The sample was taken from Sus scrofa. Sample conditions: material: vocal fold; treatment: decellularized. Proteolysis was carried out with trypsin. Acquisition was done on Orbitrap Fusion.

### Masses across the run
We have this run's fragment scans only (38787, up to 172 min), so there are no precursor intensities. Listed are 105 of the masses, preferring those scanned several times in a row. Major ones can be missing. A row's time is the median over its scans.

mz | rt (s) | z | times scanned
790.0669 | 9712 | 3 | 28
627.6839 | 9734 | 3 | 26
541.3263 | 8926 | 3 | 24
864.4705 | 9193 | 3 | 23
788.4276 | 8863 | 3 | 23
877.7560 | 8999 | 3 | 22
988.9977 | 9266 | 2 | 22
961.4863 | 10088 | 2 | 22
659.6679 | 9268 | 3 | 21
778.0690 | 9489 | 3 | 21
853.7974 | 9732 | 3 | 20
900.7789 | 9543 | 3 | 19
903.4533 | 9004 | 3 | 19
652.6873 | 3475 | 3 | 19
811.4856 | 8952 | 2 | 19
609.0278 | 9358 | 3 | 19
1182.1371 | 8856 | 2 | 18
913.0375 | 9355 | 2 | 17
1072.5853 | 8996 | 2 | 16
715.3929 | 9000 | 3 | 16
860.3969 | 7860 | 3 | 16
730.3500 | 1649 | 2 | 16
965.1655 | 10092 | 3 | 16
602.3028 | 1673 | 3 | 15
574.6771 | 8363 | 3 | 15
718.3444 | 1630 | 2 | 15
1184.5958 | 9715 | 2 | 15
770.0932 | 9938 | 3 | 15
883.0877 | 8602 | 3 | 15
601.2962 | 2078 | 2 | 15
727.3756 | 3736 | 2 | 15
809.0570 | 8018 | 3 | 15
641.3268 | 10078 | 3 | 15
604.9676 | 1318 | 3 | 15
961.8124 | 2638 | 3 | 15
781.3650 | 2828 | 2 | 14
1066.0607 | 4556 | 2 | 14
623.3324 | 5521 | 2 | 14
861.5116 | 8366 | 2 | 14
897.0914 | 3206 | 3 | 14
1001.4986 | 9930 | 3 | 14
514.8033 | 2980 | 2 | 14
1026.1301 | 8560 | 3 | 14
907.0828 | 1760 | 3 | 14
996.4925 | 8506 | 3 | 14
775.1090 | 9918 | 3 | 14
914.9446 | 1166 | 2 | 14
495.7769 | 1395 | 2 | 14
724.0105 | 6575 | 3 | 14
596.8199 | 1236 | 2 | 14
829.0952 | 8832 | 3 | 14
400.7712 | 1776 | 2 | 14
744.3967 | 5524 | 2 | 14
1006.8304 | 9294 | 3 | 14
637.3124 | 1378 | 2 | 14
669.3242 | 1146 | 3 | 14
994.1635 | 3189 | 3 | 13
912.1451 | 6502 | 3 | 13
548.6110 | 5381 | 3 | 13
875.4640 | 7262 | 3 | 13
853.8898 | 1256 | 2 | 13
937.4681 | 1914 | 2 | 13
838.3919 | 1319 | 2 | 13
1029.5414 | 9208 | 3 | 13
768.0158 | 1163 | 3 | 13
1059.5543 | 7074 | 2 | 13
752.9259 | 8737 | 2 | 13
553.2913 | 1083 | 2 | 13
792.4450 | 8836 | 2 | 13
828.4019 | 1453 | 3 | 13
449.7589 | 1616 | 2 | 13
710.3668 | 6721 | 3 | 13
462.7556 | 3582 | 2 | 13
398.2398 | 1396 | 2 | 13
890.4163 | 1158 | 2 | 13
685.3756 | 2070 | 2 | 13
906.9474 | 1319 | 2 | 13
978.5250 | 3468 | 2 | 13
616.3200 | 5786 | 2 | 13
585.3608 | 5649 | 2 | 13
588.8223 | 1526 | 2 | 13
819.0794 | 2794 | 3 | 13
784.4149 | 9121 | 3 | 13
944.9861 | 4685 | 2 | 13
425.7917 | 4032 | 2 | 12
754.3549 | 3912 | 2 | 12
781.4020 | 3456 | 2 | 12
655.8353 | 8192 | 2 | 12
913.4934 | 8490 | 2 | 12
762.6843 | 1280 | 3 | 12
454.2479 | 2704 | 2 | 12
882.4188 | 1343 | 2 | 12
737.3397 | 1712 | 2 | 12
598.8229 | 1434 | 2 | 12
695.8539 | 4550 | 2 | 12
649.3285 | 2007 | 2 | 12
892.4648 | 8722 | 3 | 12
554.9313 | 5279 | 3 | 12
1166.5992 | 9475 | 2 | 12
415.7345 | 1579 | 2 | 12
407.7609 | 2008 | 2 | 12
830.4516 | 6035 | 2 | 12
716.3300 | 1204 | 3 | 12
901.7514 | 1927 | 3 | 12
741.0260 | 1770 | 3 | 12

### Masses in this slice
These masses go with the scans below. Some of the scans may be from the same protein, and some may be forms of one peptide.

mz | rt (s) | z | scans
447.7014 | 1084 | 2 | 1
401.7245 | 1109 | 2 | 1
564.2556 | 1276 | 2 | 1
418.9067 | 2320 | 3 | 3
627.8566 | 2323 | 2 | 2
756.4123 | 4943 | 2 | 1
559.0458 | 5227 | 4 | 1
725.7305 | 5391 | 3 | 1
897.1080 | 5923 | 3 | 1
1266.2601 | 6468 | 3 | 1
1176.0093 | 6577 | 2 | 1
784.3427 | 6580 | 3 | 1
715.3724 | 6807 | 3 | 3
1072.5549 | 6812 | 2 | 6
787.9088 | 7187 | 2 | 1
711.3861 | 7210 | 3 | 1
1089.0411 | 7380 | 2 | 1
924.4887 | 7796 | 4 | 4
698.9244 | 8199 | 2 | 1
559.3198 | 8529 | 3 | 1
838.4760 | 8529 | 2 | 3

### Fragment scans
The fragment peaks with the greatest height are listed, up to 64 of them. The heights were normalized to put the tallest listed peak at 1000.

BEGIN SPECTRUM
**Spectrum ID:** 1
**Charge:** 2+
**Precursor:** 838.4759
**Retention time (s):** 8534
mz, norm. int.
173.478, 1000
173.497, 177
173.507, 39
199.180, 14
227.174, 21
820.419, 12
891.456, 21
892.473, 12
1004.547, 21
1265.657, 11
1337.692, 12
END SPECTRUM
What it could be:
1) ILLANFLAQTEALMK: 90%
From: Glucose-6-phosphate isomerase (GPI, P08059)
Matched peaks:
199.180	a2
227.174	b2
820.419	y7
891.456	y8
1004.547	y9
1265.657	y11

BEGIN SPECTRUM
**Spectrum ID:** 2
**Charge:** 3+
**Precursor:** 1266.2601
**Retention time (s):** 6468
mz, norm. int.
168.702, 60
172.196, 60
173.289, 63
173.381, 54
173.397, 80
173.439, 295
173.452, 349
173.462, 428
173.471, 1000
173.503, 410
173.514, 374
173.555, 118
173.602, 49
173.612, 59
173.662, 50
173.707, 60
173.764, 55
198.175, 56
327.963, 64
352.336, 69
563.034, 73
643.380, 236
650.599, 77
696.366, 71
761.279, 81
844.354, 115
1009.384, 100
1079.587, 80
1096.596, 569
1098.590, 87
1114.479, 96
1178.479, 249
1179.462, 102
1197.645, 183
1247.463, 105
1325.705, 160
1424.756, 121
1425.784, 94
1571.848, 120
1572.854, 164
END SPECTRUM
What it could be:
1) GSETSHC(+58.01)FTGLSPDNDYGVTVFVQTPNLEGPGVSVK: 60%
From: Collagen alpha-1(XII) chain (COL12A1, A0A8D1QHX8), if the peptide is right
Matched peaks:
643.380	y7
1079.587	y11-NH3
1096.596	y11
1178.479	b11
1197.645	y12
1325.705	y13
1424.756	y14
1571.848	y15
1572.854	y15 isotope

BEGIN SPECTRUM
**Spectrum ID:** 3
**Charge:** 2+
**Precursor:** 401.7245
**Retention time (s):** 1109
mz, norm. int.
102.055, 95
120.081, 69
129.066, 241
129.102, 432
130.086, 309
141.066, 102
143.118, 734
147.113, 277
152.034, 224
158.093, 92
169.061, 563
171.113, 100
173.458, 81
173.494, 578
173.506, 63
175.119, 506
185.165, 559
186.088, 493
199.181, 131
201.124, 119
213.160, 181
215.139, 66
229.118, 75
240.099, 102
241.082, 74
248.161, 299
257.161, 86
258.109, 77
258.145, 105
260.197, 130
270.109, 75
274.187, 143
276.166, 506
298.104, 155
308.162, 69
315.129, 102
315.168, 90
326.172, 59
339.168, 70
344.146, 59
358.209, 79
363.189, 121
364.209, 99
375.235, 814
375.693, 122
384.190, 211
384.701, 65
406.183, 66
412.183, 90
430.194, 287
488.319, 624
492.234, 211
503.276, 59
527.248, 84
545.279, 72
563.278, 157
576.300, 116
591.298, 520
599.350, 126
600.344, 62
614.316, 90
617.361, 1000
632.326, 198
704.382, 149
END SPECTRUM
What it could be:
1) GQEITVR: 85%
From: Collagen alpha-1(XII) chain (COL12A1, A0A8D1QHX8)
Matched peaks:
102.055	E immonium
158.093	a2
169.061	b2-NH3
175.119	y1
186.088	b2
257.161	y2-NH3
274.187	y2
298.104	b3-NH3
315.129	b3
358.209	y3-NH3
364.209	y6-H2O 2+
375.235	y3
488.319	y4
599.350	y5-H2O
617.361	y5

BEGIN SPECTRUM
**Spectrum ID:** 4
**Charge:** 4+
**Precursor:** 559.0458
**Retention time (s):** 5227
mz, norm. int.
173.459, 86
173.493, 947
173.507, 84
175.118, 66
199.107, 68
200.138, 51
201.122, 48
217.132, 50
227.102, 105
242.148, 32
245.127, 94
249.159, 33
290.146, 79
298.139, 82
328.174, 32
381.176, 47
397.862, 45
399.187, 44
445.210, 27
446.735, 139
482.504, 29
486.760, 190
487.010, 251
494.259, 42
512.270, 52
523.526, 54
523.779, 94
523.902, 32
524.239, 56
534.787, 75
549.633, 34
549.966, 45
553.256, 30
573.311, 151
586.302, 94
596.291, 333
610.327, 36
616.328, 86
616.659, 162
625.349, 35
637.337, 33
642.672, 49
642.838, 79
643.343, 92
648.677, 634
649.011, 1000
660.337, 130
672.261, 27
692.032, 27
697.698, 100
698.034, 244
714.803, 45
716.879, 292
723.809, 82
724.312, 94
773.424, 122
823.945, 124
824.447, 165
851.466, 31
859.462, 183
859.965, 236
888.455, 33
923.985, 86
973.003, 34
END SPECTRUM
What it could be:
1) AAFPEATIIKPSDIFGREDR: 99%
From: NADH dehydrogenase [ubiquinone] 1 alpha subcomplex subunit 9, mitochondrial (NDUFA9, A0A287AE88)
Matched peaks:
175.118	y1
290.146	b3
298.139	PEA internal
397.862	y10 3+
399.187	PEAT internal
445.210	AFPE internal
446.735	y7 2+
486.760	y17 4+
487.010	y17 4+ isotope
512.270	PEATI internal
523.526	y18 4+
523.779	y18 4+ isotope
549.633	y14 3+
549.966	y14 3+ isotope
573.311	y15 3+
596.291	y10 2+
616.328	y16 3+
616.659	y16 3+ isotope
648.677	b18 3+
649.011	b18 3+ isotope
660.337	y11 2+
697.698	y18 3+
698.034	y18 3+ isotope
716.879	y12 2+
773.424	y13 2+
823.945	y14 2+
824.447	y14 2+ isotope
859.462	y15 2+
859.965	y15 2+ isotope
923.985	y16 2+

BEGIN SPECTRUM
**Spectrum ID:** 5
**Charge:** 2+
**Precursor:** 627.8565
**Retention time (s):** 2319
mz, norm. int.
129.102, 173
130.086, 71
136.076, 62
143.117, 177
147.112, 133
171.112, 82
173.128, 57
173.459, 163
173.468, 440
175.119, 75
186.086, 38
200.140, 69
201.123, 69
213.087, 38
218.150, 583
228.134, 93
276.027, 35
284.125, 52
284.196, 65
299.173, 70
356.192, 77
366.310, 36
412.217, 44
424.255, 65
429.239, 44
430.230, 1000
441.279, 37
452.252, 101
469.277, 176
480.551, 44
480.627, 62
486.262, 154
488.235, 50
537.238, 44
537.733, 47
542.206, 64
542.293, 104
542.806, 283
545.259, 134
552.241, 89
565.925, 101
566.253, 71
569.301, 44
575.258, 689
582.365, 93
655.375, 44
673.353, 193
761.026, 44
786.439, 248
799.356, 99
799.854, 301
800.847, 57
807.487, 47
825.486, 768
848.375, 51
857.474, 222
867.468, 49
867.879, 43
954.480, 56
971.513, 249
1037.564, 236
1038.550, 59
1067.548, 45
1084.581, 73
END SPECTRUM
What it could be:
1) GIINAIKDPDAK: 99%
From: NADH dehydrogenase [ubiquinone] 1 alpha subcomplex subunit 9, mitochondrial (NDUFA9, A0A287AE88)
Matched peaks:
129.102	y1-H2O
130.086	y1-NH3
143.117	a2
147.112	y1
171.112	b2
186.086	NA internal
200.140	y2-H2O
201.123	y2-NH3
213.087	DP internal
218.150	y2
228.134	IN internal
284.125	PDA internal
284.196	b3
299.173	INA internal
412.217	y4-H2O
429.239	y8 2+
430.230	y4
452.252	b5-NH3
469.277	b5
486.262	y9 2+
542.806	y10 2+
545.259	y5
582.365	b6
673.353	y6
786.439	y7
807.487	b8-H2O
825.486	b8
857.474	y8
954.480	y9-NH3
971.513	y9
1037.564	b10

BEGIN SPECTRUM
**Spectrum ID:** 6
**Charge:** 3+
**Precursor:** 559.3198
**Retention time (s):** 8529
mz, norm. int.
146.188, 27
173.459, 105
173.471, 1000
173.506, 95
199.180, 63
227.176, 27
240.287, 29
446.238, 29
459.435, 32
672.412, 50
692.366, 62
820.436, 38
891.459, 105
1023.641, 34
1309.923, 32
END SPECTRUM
Same neutral mass as scan 1, in a different charge state and at about the same time. Recurring here: that scan's b2, y7 and y8.
What it could be:
1) ILLANFLAQTEALMK: 90%
From: Glucose-6-phosphate isomerase (GPI, P08059)
Matched peaks:
199.180	a2
227.176	b2
446.238	y8 2+
672.412	b6
692.366	y6
820.436	y7
891.459	y8

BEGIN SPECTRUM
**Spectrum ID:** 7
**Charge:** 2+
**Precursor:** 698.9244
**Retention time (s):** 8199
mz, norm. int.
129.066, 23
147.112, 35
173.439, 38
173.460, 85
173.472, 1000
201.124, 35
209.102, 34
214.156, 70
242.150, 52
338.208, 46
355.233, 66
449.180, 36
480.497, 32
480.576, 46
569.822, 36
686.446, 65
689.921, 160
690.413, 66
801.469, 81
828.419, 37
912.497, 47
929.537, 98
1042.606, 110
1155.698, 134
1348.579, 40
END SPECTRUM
What it could be:
1) QLLLQDIAELIK: 99%
From: Deacetylase sirtuin-type domain-containing protein (A0A4X1VYR9)
Matched peaks:
147.112	y1
214.156	a2
242.150	b2
338.208	b3-NH3
355.233	b3
686.446	y6
689.921	p-H2O 2+
690.413	p-NH3 2+
801.469	y7
912.497	y8-NH3
929.537	y8
1042.606	y9
1155.698	y10

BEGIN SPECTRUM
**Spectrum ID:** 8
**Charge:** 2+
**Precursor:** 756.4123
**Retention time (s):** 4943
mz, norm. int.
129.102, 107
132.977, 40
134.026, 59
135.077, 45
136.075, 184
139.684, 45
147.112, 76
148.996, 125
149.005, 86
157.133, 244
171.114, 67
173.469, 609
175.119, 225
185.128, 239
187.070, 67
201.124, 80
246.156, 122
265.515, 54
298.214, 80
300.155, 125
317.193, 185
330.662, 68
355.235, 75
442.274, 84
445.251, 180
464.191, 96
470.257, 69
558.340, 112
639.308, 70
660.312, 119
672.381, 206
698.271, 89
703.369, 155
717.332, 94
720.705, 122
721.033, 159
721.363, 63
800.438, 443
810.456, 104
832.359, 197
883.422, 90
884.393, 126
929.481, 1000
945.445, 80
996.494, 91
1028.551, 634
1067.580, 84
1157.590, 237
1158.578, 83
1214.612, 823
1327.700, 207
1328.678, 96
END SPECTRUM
What it could be:
1) ALLGEVEQNLQAAR: 99%
From: Periplakin (PPL, F1RK90)
Matched peaks:
157.133	a2
171.114	LG internal
175.119	y1
185.128	b2
187.070	GE internal
246.156	y2
298.214	b3
300.155	LGE internal
317.193	y3
355.235	b4
445.251	y4
558.340	y5
672.381	y6
800.438	y7
929.481	y8
1028.551	y9
1067.580	b10
1157.590	y10
1214.612	y11
1327.700	y12

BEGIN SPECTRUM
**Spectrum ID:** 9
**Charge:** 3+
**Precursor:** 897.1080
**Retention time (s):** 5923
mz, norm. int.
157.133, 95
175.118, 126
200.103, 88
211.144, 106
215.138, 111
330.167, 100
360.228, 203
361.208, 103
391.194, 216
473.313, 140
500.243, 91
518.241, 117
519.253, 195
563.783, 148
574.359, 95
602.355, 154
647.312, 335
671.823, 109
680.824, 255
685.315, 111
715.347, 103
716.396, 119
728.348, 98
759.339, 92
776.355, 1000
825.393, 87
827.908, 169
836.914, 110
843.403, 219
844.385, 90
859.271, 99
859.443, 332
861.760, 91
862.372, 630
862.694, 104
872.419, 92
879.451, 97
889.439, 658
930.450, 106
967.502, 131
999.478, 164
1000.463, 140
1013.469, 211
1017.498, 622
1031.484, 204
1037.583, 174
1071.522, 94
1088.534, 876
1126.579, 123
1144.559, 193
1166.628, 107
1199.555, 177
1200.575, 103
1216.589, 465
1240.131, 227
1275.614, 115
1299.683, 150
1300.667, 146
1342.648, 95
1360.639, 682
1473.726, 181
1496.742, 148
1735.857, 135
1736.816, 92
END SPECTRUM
What it could be:
1) EITSHFQSTLTDIQAQIEQQSER: 99%
From: Taxilin beta (TXLNB, A0A8D1CRE1)
Matched peaks:
175.118	y1
200.103	QA internal
215.138	a2
330.167	LTD internal
391.194	y3
500.243	y8-H2O 2+
519.253	y4
563.783	b10-H2O 2+
647.312	y5
671.823	b12-H2O 2+
680.824	b12 2+
715.347	b6
776.355	y6
825.393	b7-H2O
827.908	b15-H2O 2+
836.914	b15 2+
843.403	b7
872.419	y7-NH3
889.439	y7
1000.463	y8-NH3
1013.469	b9-H2O
1017.498	y8
1031.484	b9
1088.534	y9
1144.559	b10
1216.589	y10
1360.639	b12
1473.726	b13

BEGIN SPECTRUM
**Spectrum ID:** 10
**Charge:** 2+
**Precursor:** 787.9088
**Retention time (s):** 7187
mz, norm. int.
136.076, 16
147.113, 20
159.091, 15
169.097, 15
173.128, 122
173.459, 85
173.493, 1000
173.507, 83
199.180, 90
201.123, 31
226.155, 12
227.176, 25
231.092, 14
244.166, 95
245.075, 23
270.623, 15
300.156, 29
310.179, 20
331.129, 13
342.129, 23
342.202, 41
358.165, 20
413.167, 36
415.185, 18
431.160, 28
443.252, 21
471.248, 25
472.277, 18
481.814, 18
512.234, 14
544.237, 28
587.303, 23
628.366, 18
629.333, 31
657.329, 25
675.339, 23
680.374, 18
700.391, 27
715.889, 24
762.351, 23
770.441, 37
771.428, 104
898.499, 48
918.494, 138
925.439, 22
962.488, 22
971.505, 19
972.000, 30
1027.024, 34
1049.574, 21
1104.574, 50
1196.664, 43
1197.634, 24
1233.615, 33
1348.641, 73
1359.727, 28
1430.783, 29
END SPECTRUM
What it could be:
1) LLDEWFALDEVPK: 99%
From: Extended synaptotagmin-2 (ESYT2, A0A8D1GIE0)
Matched peaks:
147.113	y1
159.091	W immonium
199.180	a2
226.155	y2-H2O
227.176	b2
244.166	y2
300.156	ALD internal
342.202	b3
431.160	DEW internal
443.252	a4
471.248	b4
472.277	y4
544.237	LDEW internal
587.303	y5
629.333	a5
657.329	b5
700.391	y6
771.428	y7
918.494	y8
1104.574	y9
1233.615	y10
1348.641	y11

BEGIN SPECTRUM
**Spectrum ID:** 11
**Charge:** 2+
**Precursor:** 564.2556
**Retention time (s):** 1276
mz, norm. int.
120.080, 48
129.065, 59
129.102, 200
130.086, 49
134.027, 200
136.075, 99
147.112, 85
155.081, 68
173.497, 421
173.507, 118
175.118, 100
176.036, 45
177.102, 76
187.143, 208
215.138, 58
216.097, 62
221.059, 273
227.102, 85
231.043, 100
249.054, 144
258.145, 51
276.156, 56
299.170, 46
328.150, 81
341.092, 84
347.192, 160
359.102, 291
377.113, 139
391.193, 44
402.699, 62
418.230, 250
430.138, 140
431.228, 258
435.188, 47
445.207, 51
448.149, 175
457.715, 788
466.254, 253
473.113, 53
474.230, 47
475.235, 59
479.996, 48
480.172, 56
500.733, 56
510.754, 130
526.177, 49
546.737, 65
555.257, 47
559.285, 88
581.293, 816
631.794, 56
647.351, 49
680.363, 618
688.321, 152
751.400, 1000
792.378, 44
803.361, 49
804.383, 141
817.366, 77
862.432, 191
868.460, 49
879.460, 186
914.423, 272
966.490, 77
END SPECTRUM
What it could be:
1) C(+58.01)SQAVYAAEK: 99%
From: Cysteine and glycine-rich protein 1 (CSRP1, A0A8D0PXJ1)
Matched peaks:
129.102	y1-H2O
130.086	y1-NH3
134.027	a1
136.075	Y immonium
147.112	y1
216.097	SQ internal
221.059	a2
231.043	b2-H2O
249.054	b2
258.145	y2-H2O
276.156	y2
299.170	QAV internal
347.192	y3
359.102	b3-H2O
377.113	b3
418.230	y4
430.138	b4-H2O
431.228	y8-H2O 2+
435.188	YAAE internal
448.149	b4
475.235	y9-NH3 2+
581.293	y5
680.363	y6
751.400	y7
862.432	y8-NH3
879.460	y8
966.490	y9

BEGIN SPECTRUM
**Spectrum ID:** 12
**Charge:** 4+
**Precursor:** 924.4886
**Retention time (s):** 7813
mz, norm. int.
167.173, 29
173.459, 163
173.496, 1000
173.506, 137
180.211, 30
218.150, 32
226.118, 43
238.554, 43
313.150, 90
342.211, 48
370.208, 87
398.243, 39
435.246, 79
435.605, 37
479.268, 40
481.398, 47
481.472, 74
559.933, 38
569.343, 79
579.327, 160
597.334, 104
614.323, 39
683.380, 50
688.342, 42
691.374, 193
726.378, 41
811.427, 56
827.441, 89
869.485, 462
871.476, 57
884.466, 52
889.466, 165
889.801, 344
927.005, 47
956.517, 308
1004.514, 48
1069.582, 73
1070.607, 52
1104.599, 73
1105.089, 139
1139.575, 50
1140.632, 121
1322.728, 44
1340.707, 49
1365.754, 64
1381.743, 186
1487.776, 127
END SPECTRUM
What it could be: not identified

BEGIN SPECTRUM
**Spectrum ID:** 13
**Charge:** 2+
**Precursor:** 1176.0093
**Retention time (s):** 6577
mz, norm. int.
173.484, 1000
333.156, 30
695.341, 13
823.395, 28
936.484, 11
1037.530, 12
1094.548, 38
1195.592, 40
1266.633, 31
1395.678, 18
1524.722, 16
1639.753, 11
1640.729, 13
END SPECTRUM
What it could be:
1) NAFAC(+58.01)FDEEATGTIQEDYLR: 99%
From: a variant or close relative of Myosin regulatory light polypeptide 9 (MYL9, P29269)
Matched peaks:
333.156	b3
695.341	y5
823.395	y6
936.484	y7
1037.530	y8
1094.548	y9
1195.592	y10
1266.633	y11
1395.678	y12
1524.722	y13
1639.753	y14

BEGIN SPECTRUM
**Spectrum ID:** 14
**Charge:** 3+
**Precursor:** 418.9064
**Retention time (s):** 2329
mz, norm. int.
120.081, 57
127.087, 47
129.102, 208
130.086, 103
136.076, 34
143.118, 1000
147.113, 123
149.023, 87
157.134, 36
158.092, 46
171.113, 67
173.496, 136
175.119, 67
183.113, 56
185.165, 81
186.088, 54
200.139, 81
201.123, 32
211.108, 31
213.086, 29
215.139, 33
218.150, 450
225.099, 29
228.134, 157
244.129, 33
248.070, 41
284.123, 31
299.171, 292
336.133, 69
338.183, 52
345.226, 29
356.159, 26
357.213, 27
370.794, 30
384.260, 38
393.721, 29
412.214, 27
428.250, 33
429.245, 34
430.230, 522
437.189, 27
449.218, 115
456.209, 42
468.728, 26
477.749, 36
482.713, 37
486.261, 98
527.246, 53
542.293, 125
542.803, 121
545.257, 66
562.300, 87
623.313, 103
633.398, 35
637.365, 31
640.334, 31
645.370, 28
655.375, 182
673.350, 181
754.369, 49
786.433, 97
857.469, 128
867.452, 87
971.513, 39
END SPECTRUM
Same neutral mass as scan 5, at another charge and at about the same time. Recurring here: scan 5's y4, y5, y6, y7, y8, y9, y9 2+ and y10 2+.
What it could be:
1) GIINAIKDPDAK: 99%
From: NADH dehydrogenase [ubiquinone] 1 alpha subcomplex subunit 9, mitochondrial (NDUFA9, A0A287AE88)
Matched peaks:
129.102	y1-H2O
130.086	y1-NH3
143.118	a2
147.113	y1
158.092	NA-CO internal
171.113	b2
186.088	NA internal
200.139	y2-H2O
201.123	y2-NH3
213.086	DP internal
218.150	y2
228.134	IN internal
244.129	KD internal
284.123	PDA internal
299.171	INA internal
357.213	IKD internal
393.721	y7 2+
412.214	y4-H2O
428.250	AIKD internal
430.230	y4
456.209	KDPD internal
477.749	y9-NH3 2+
486.261	y9 2+
527.246	y5-H2O
542.803	y10 2+
545.257	y5
673.350	y6
786.433	y7
857.469	y8
971.513	y9

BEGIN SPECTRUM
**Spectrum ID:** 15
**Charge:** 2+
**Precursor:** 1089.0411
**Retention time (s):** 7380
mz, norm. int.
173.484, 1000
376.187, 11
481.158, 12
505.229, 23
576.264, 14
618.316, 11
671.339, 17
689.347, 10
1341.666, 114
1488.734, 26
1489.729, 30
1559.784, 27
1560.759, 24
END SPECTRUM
What it could be:
1) EIFDIAFPEEQAEALAVER: 60%
From: Lon protease homolog, mitochondrial (LONP1, A0A8D1J7Z7), if the peptide is right
Matched peaks:
505.229	b4
618.316	b5
671.339	y12 2+
689.347	b6
1341.666	y12
1488.734	y13
1489.729	y13 isotope
1559.784	y14

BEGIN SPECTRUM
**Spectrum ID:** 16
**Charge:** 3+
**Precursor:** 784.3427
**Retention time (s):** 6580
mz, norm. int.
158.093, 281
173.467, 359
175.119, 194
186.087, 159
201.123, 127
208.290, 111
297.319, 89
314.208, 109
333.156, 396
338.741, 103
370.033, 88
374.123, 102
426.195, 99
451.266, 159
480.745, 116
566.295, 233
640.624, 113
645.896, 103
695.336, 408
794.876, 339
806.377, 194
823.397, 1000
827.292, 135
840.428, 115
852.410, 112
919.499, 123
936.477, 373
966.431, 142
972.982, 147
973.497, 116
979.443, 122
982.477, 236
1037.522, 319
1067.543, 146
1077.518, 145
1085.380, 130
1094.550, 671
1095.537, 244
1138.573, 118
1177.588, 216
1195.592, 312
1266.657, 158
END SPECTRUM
The same neutral mass as scan 13, in a different charge state and at about the same time. Recurring here: scan 13's b3, y5, y6, y7, y8, y9 and y10.
What it could be:
1) NAFAC(+58.01)FDEEATGTIQEDYLR: 99%
From: a variant or close relative of Myosin regulatory light polypeptide 9 (MYL9, P29269)
Matched peaks:
158.093	a2
175.119	y1
186.087	b2
333.156	b3
451.266	y3
566.295	y4
695.336	y5
806.377	y6-NH3
823.397	y6
827.292	b7
936.477	y7
1037.522	y8
1077.518	y9-NH3
1085.380	b9
1094.550	y9
1177.588	y10-H2O
1195.592	y10

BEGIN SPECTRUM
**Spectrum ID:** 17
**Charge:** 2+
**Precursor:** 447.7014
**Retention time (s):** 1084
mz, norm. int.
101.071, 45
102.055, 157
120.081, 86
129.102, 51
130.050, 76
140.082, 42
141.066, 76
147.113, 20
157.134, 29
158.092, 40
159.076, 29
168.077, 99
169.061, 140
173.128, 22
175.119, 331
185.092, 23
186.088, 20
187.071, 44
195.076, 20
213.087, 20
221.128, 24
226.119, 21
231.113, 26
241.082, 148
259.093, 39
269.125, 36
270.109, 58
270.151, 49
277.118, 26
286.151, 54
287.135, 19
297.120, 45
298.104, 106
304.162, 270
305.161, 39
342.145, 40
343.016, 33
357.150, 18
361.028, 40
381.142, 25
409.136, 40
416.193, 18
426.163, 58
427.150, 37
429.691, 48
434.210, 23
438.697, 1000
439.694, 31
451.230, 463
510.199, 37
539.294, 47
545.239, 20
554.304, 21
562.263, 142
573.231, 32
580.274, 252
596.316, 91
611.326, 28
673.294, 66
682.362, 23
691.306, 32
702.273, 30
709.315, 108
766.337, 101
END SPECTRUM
What it could be:
1) QGEEFER: 99%
From: Adenylate kinase isoenzyme 1 (AK1, P00571)
Matched peaks:
101.071	a1
102.055	E immonium
120.081	F immonium
158.092	a2
159.076	GE-CO internal
168.077	b2-H2O
169.061	b2-NH3
175.119	y1
186.088	b2
187.071	GE internal
241.082	EE-H2O internal
259.093	EE internal
277.118	EF internal
286.151	y2-H2O
287.135	a3
297.120	b3-H2O
298.104	b3-NH3
304.162	y2
426.163	b4-H2O
427.150	b4-NH3
438.697	p-H2O 2+
451.230	y3
562.263	y4-H2O
573.231	b5-H2O
580.274	y4
691.306	y5-H2O
702.273	b6-H2O
709.315	y5
766.337	y6

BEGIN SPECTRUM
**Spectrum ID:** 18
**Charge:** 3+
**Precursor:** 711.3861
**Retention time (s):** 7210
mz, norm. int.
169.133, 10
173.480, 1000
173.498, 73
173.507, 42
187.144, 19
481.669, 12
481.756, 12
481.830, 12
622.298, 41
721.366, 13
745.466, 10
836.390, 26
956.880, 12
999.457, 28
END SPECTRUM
What it could be:
1) TLPVPVVSLNIYDVGSTAMR: 60%
From: Collagen alpha-1(XII) chain (COL12A1, A0A8D1QHX8), if the peptide is right
Matched peaks:
187.144	a2
622.298	y6
721.366	y7
836.390	y8
999.457	y9

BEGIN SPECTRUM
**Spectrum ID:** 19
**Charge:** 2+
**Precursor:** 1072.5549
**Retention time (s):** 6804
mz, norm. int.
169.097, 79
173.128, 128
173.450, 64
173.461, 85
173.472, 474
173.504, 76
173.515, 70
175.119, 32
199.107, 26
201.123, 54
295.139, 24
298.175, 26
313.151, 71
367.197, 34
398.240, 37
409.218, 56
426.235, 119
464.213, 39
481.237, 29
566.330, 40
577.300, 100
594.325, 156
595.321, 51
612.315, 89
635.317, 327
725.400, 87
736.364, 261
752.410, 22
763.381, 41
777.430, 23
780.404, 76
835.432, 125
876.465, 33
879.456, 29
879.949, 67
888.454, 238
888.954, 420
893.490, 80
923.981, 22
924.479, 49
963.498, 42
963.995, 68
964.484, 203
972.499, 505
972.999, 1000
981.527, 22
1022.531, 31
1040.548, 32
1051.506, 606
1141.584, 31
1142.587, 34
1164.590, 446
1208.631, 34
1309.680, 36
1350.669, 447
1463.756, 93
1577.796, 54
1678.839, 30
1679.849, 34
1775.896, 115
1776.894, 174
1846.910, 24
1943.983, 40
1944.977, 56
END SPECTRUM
What it could be:
1) TVPAPTNLWISEVTPESFR: 99%
From: Collagen alpha-1(XII) chain (COL12A1, A0A8D1QHX8)
Matched peaks:
169.097	PA internal
173.128	a2
175.119	y1
199.107	PT internal
201.123	b2
295.139	PTN-H2O internal
298.175	b3
313.151	PTN internal
367.197	PAPT internal
409.218	y3
426.235	PTNL internal
481.237	PAPTN internal
594.325	PAPTNL internal
612.315	PTNLW internal
635.317	y5
725.400	PTNLWI internal
736.364	y6
780.404	y13-H2O 2+
835.432	y7
879.456	y15-H2O 2+
879.949	y15-NH3 2+
888.454	y15 2+
888.954	y15 2+ isotope
923.981	y16 2+
963.498	b9-NH3
963.995	y17-NH3 2+
964.484	y8
972.499	y17 2+
972.999	y17 2+ isotope
1051.506	y9
1164.590	y10
1309.680	b12
1350.669	y11
1463.756	y12
1577.796	y13
1678.839	y14
1679.849	y14 isotope
1775.896	y15
1776.894	y15 isotope
1943.983	y17
1944.977	y17 isotope

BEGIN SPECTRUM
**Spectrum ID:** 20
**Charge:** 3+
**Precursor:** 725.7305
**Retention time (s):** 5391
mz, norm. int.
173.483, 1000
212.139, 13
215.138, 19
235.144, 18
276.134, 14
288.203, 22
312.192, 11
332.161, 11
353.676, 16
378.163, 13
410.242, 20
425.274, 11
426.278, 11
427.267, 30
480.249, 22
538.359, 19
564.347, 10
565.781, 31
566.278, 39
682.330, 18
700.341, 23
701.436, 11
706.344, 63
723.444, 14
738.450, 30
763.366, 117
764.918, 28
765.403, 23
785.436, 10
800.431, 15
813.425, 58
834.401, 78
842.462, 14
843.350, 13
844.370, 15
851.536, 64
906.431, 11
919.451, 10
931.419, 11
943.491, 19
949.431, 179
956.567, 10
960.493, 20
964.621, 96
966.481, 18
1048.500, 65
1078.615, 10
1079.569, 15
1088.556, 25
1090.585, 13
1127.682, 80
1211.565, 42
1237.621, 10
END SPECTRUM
What it could be:
1) KIGQPTLLLYVDAGPETMTK: 99%
From: Adenylate kinase isoenzyme 1 (AK1, P00571)
Matched peaks:
312.192	PTL internal
353.676	y6 2+
410.242	b4-NH3
425.274	PTLL internal
427.267	b4
480.249	y4
538.359	PTLLL internal
564.347	b10 2+
706.344	y6
738.450	b7
763.366	y7
834.401	y8
851.536	b8
931.419	y9-H2O
949.431	y9
964.621	b9
1048.500	y10
1127.682	b10
1211.565	y11

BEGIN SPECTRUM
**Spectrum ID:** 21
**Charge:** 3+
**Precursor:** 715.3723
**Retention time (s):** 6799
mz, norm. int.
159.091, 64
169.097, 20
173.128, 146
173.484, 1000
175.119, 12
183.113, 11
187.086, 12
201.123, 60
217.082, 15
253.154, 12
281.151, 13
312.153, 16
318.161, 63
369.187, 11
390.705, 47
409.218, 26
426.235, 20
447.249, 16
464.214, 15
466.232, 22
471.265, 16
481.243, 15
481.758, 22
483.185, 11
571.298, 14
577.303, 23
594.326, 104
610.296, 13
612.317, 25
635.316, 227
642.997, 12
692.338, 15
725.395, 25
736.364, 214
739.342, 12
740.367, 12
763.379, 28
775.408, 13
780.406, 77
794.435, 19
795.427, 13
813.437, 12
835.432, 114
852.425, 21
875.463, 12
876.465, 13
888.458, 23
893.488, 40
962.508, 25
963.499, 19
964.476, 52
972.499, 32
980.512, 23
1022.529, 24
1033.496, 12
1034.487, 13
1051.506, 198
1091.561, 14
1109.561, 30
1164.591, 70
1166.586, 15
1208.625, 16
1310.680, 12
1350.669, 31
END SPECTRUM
The same neutral mass as scan 19, at another charge and at about the same time. The peaks in common include that scan's y6, y7, y8, y9, y10, y11, y15 2+ and y17 2+.
What it could be:
1) TVPAPTNLWISEVTPESFR: 99%
From: Collagen alpha-1(XII) chain (COL12A1, A0A8D1QHX8)
Matched peaks:
159.091	W immonium
169.097	PA internal
173.128	a2
175.119	y1
183.113	b2-H2O
201.123	b2
217.082	SE internal
318.161	y5 2+
409.218	y3
426.235	PTNL internal
481.243	PAPTN internal
594.326	PAPTNL internal
612.317	PTNLW internal
635.316	y5
725.395	PTNLWI internal
736.364	y6
794.435	b8
835.432	y7
888.458	y15 2+
962.508	b9-H2O
963.499	b9-NH3
964.476	y8
972.499	y17 2+
980.512	b9
1033.496	y9-H2O
1034.487	y9-NH3
1051.506	y9
1164.591	y10
1350.669	y11

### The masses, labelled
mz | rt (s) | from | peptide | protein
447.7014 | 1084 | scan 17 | QGEEFER | AK1
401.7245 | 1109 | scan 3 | GQEITVR | COL12A1
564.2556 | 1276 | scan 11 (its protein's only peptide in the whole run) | C(+58.01)SQAVYAAEK | CSRP1 (rests on one peptide)
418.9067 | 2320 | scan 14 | GIINAIKDPDAK | NDUFA9
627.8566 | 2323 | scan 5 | GIINAIKDPDAK | NDUFA9
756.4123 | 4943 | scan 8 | ALLGEVEQNLQAAR | PPL
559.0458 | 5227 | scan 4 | AAFPEATIIKPSDIFGREDR | NDUFA9
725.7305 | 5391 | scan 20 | KIGQPTLLLYVDAGPETMTK | AK1
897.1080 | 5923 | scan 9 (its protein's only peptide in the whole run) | EITSHFQSTLTDIQAQIEQQSER | TXLNB (rests on one peptide)
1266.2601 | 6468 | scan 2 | GSETSHC(+58.01)FTGLSPDNDYGVTVFVQTPNLEGPGVSVK (uncertain) | COL12A1, if the peptide is right
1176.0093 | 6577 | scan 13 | NAFAC(+58.01)FDEEATGTIQEDYLR | a variant or close relative of MYL9
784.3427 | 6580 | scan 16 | NAFAC(+58.01)FDEEATGTIQEDYLR | a variant or close relative of MYL9
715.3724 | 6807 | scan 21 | TVPAPTNLWISEVTPESFR | COL12A1
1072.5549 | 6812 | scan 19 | TVPAPTNLWISEVTPESFR | COL12A1
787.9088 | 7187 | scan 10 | LLDEWFALDEVPK | ESYT2
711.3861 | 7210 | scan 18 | TLPVPVVSLNIYDVGSTAMR (uncertain) | COL12A1, if the peptide is right
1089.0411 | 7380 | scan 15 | EIFDIAFPEEQAEALAVER (uncertain) | LONP1, if the peptide is right
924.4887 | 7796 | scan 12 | unlabelled | -
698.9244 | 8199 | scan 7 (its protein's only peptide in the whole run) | QLLLQDIAELIK | Deacetylase sirtuin-type domain-containing protein (A0A4X1VYR9) (rests on one peptide)
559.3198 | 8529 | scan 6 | ILLANFLAQTEALMK | GPI
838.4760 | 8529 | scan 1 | ILLANFLAQTEALMK | GPI

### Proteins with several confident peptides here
- Scans 3, 19 and 21: 2 peptides of Collagen alpha-1(XII) chain (COL12A1, A0A8D1QHX8). These scans cover residues 1655-1673 and 2247-2253 of its 3065 residues. Scans 2 and 18 may belong here too.
- Scans 4, 5 and 14: 2 peptides of NADH dehydrogenase [ubiquinone] 1 alpha subcomplex subunit 9, mitochondrial (NDUFA9, A0A287AE88). These scans cover residues 193-212 and 248-259 of its 407 residues.
- Scans 17 and 20: 2 peptides of Adenylate kinase isoenzyme 1 (AK1, P00571). These scans cover residues 101-127 of its 194 residues.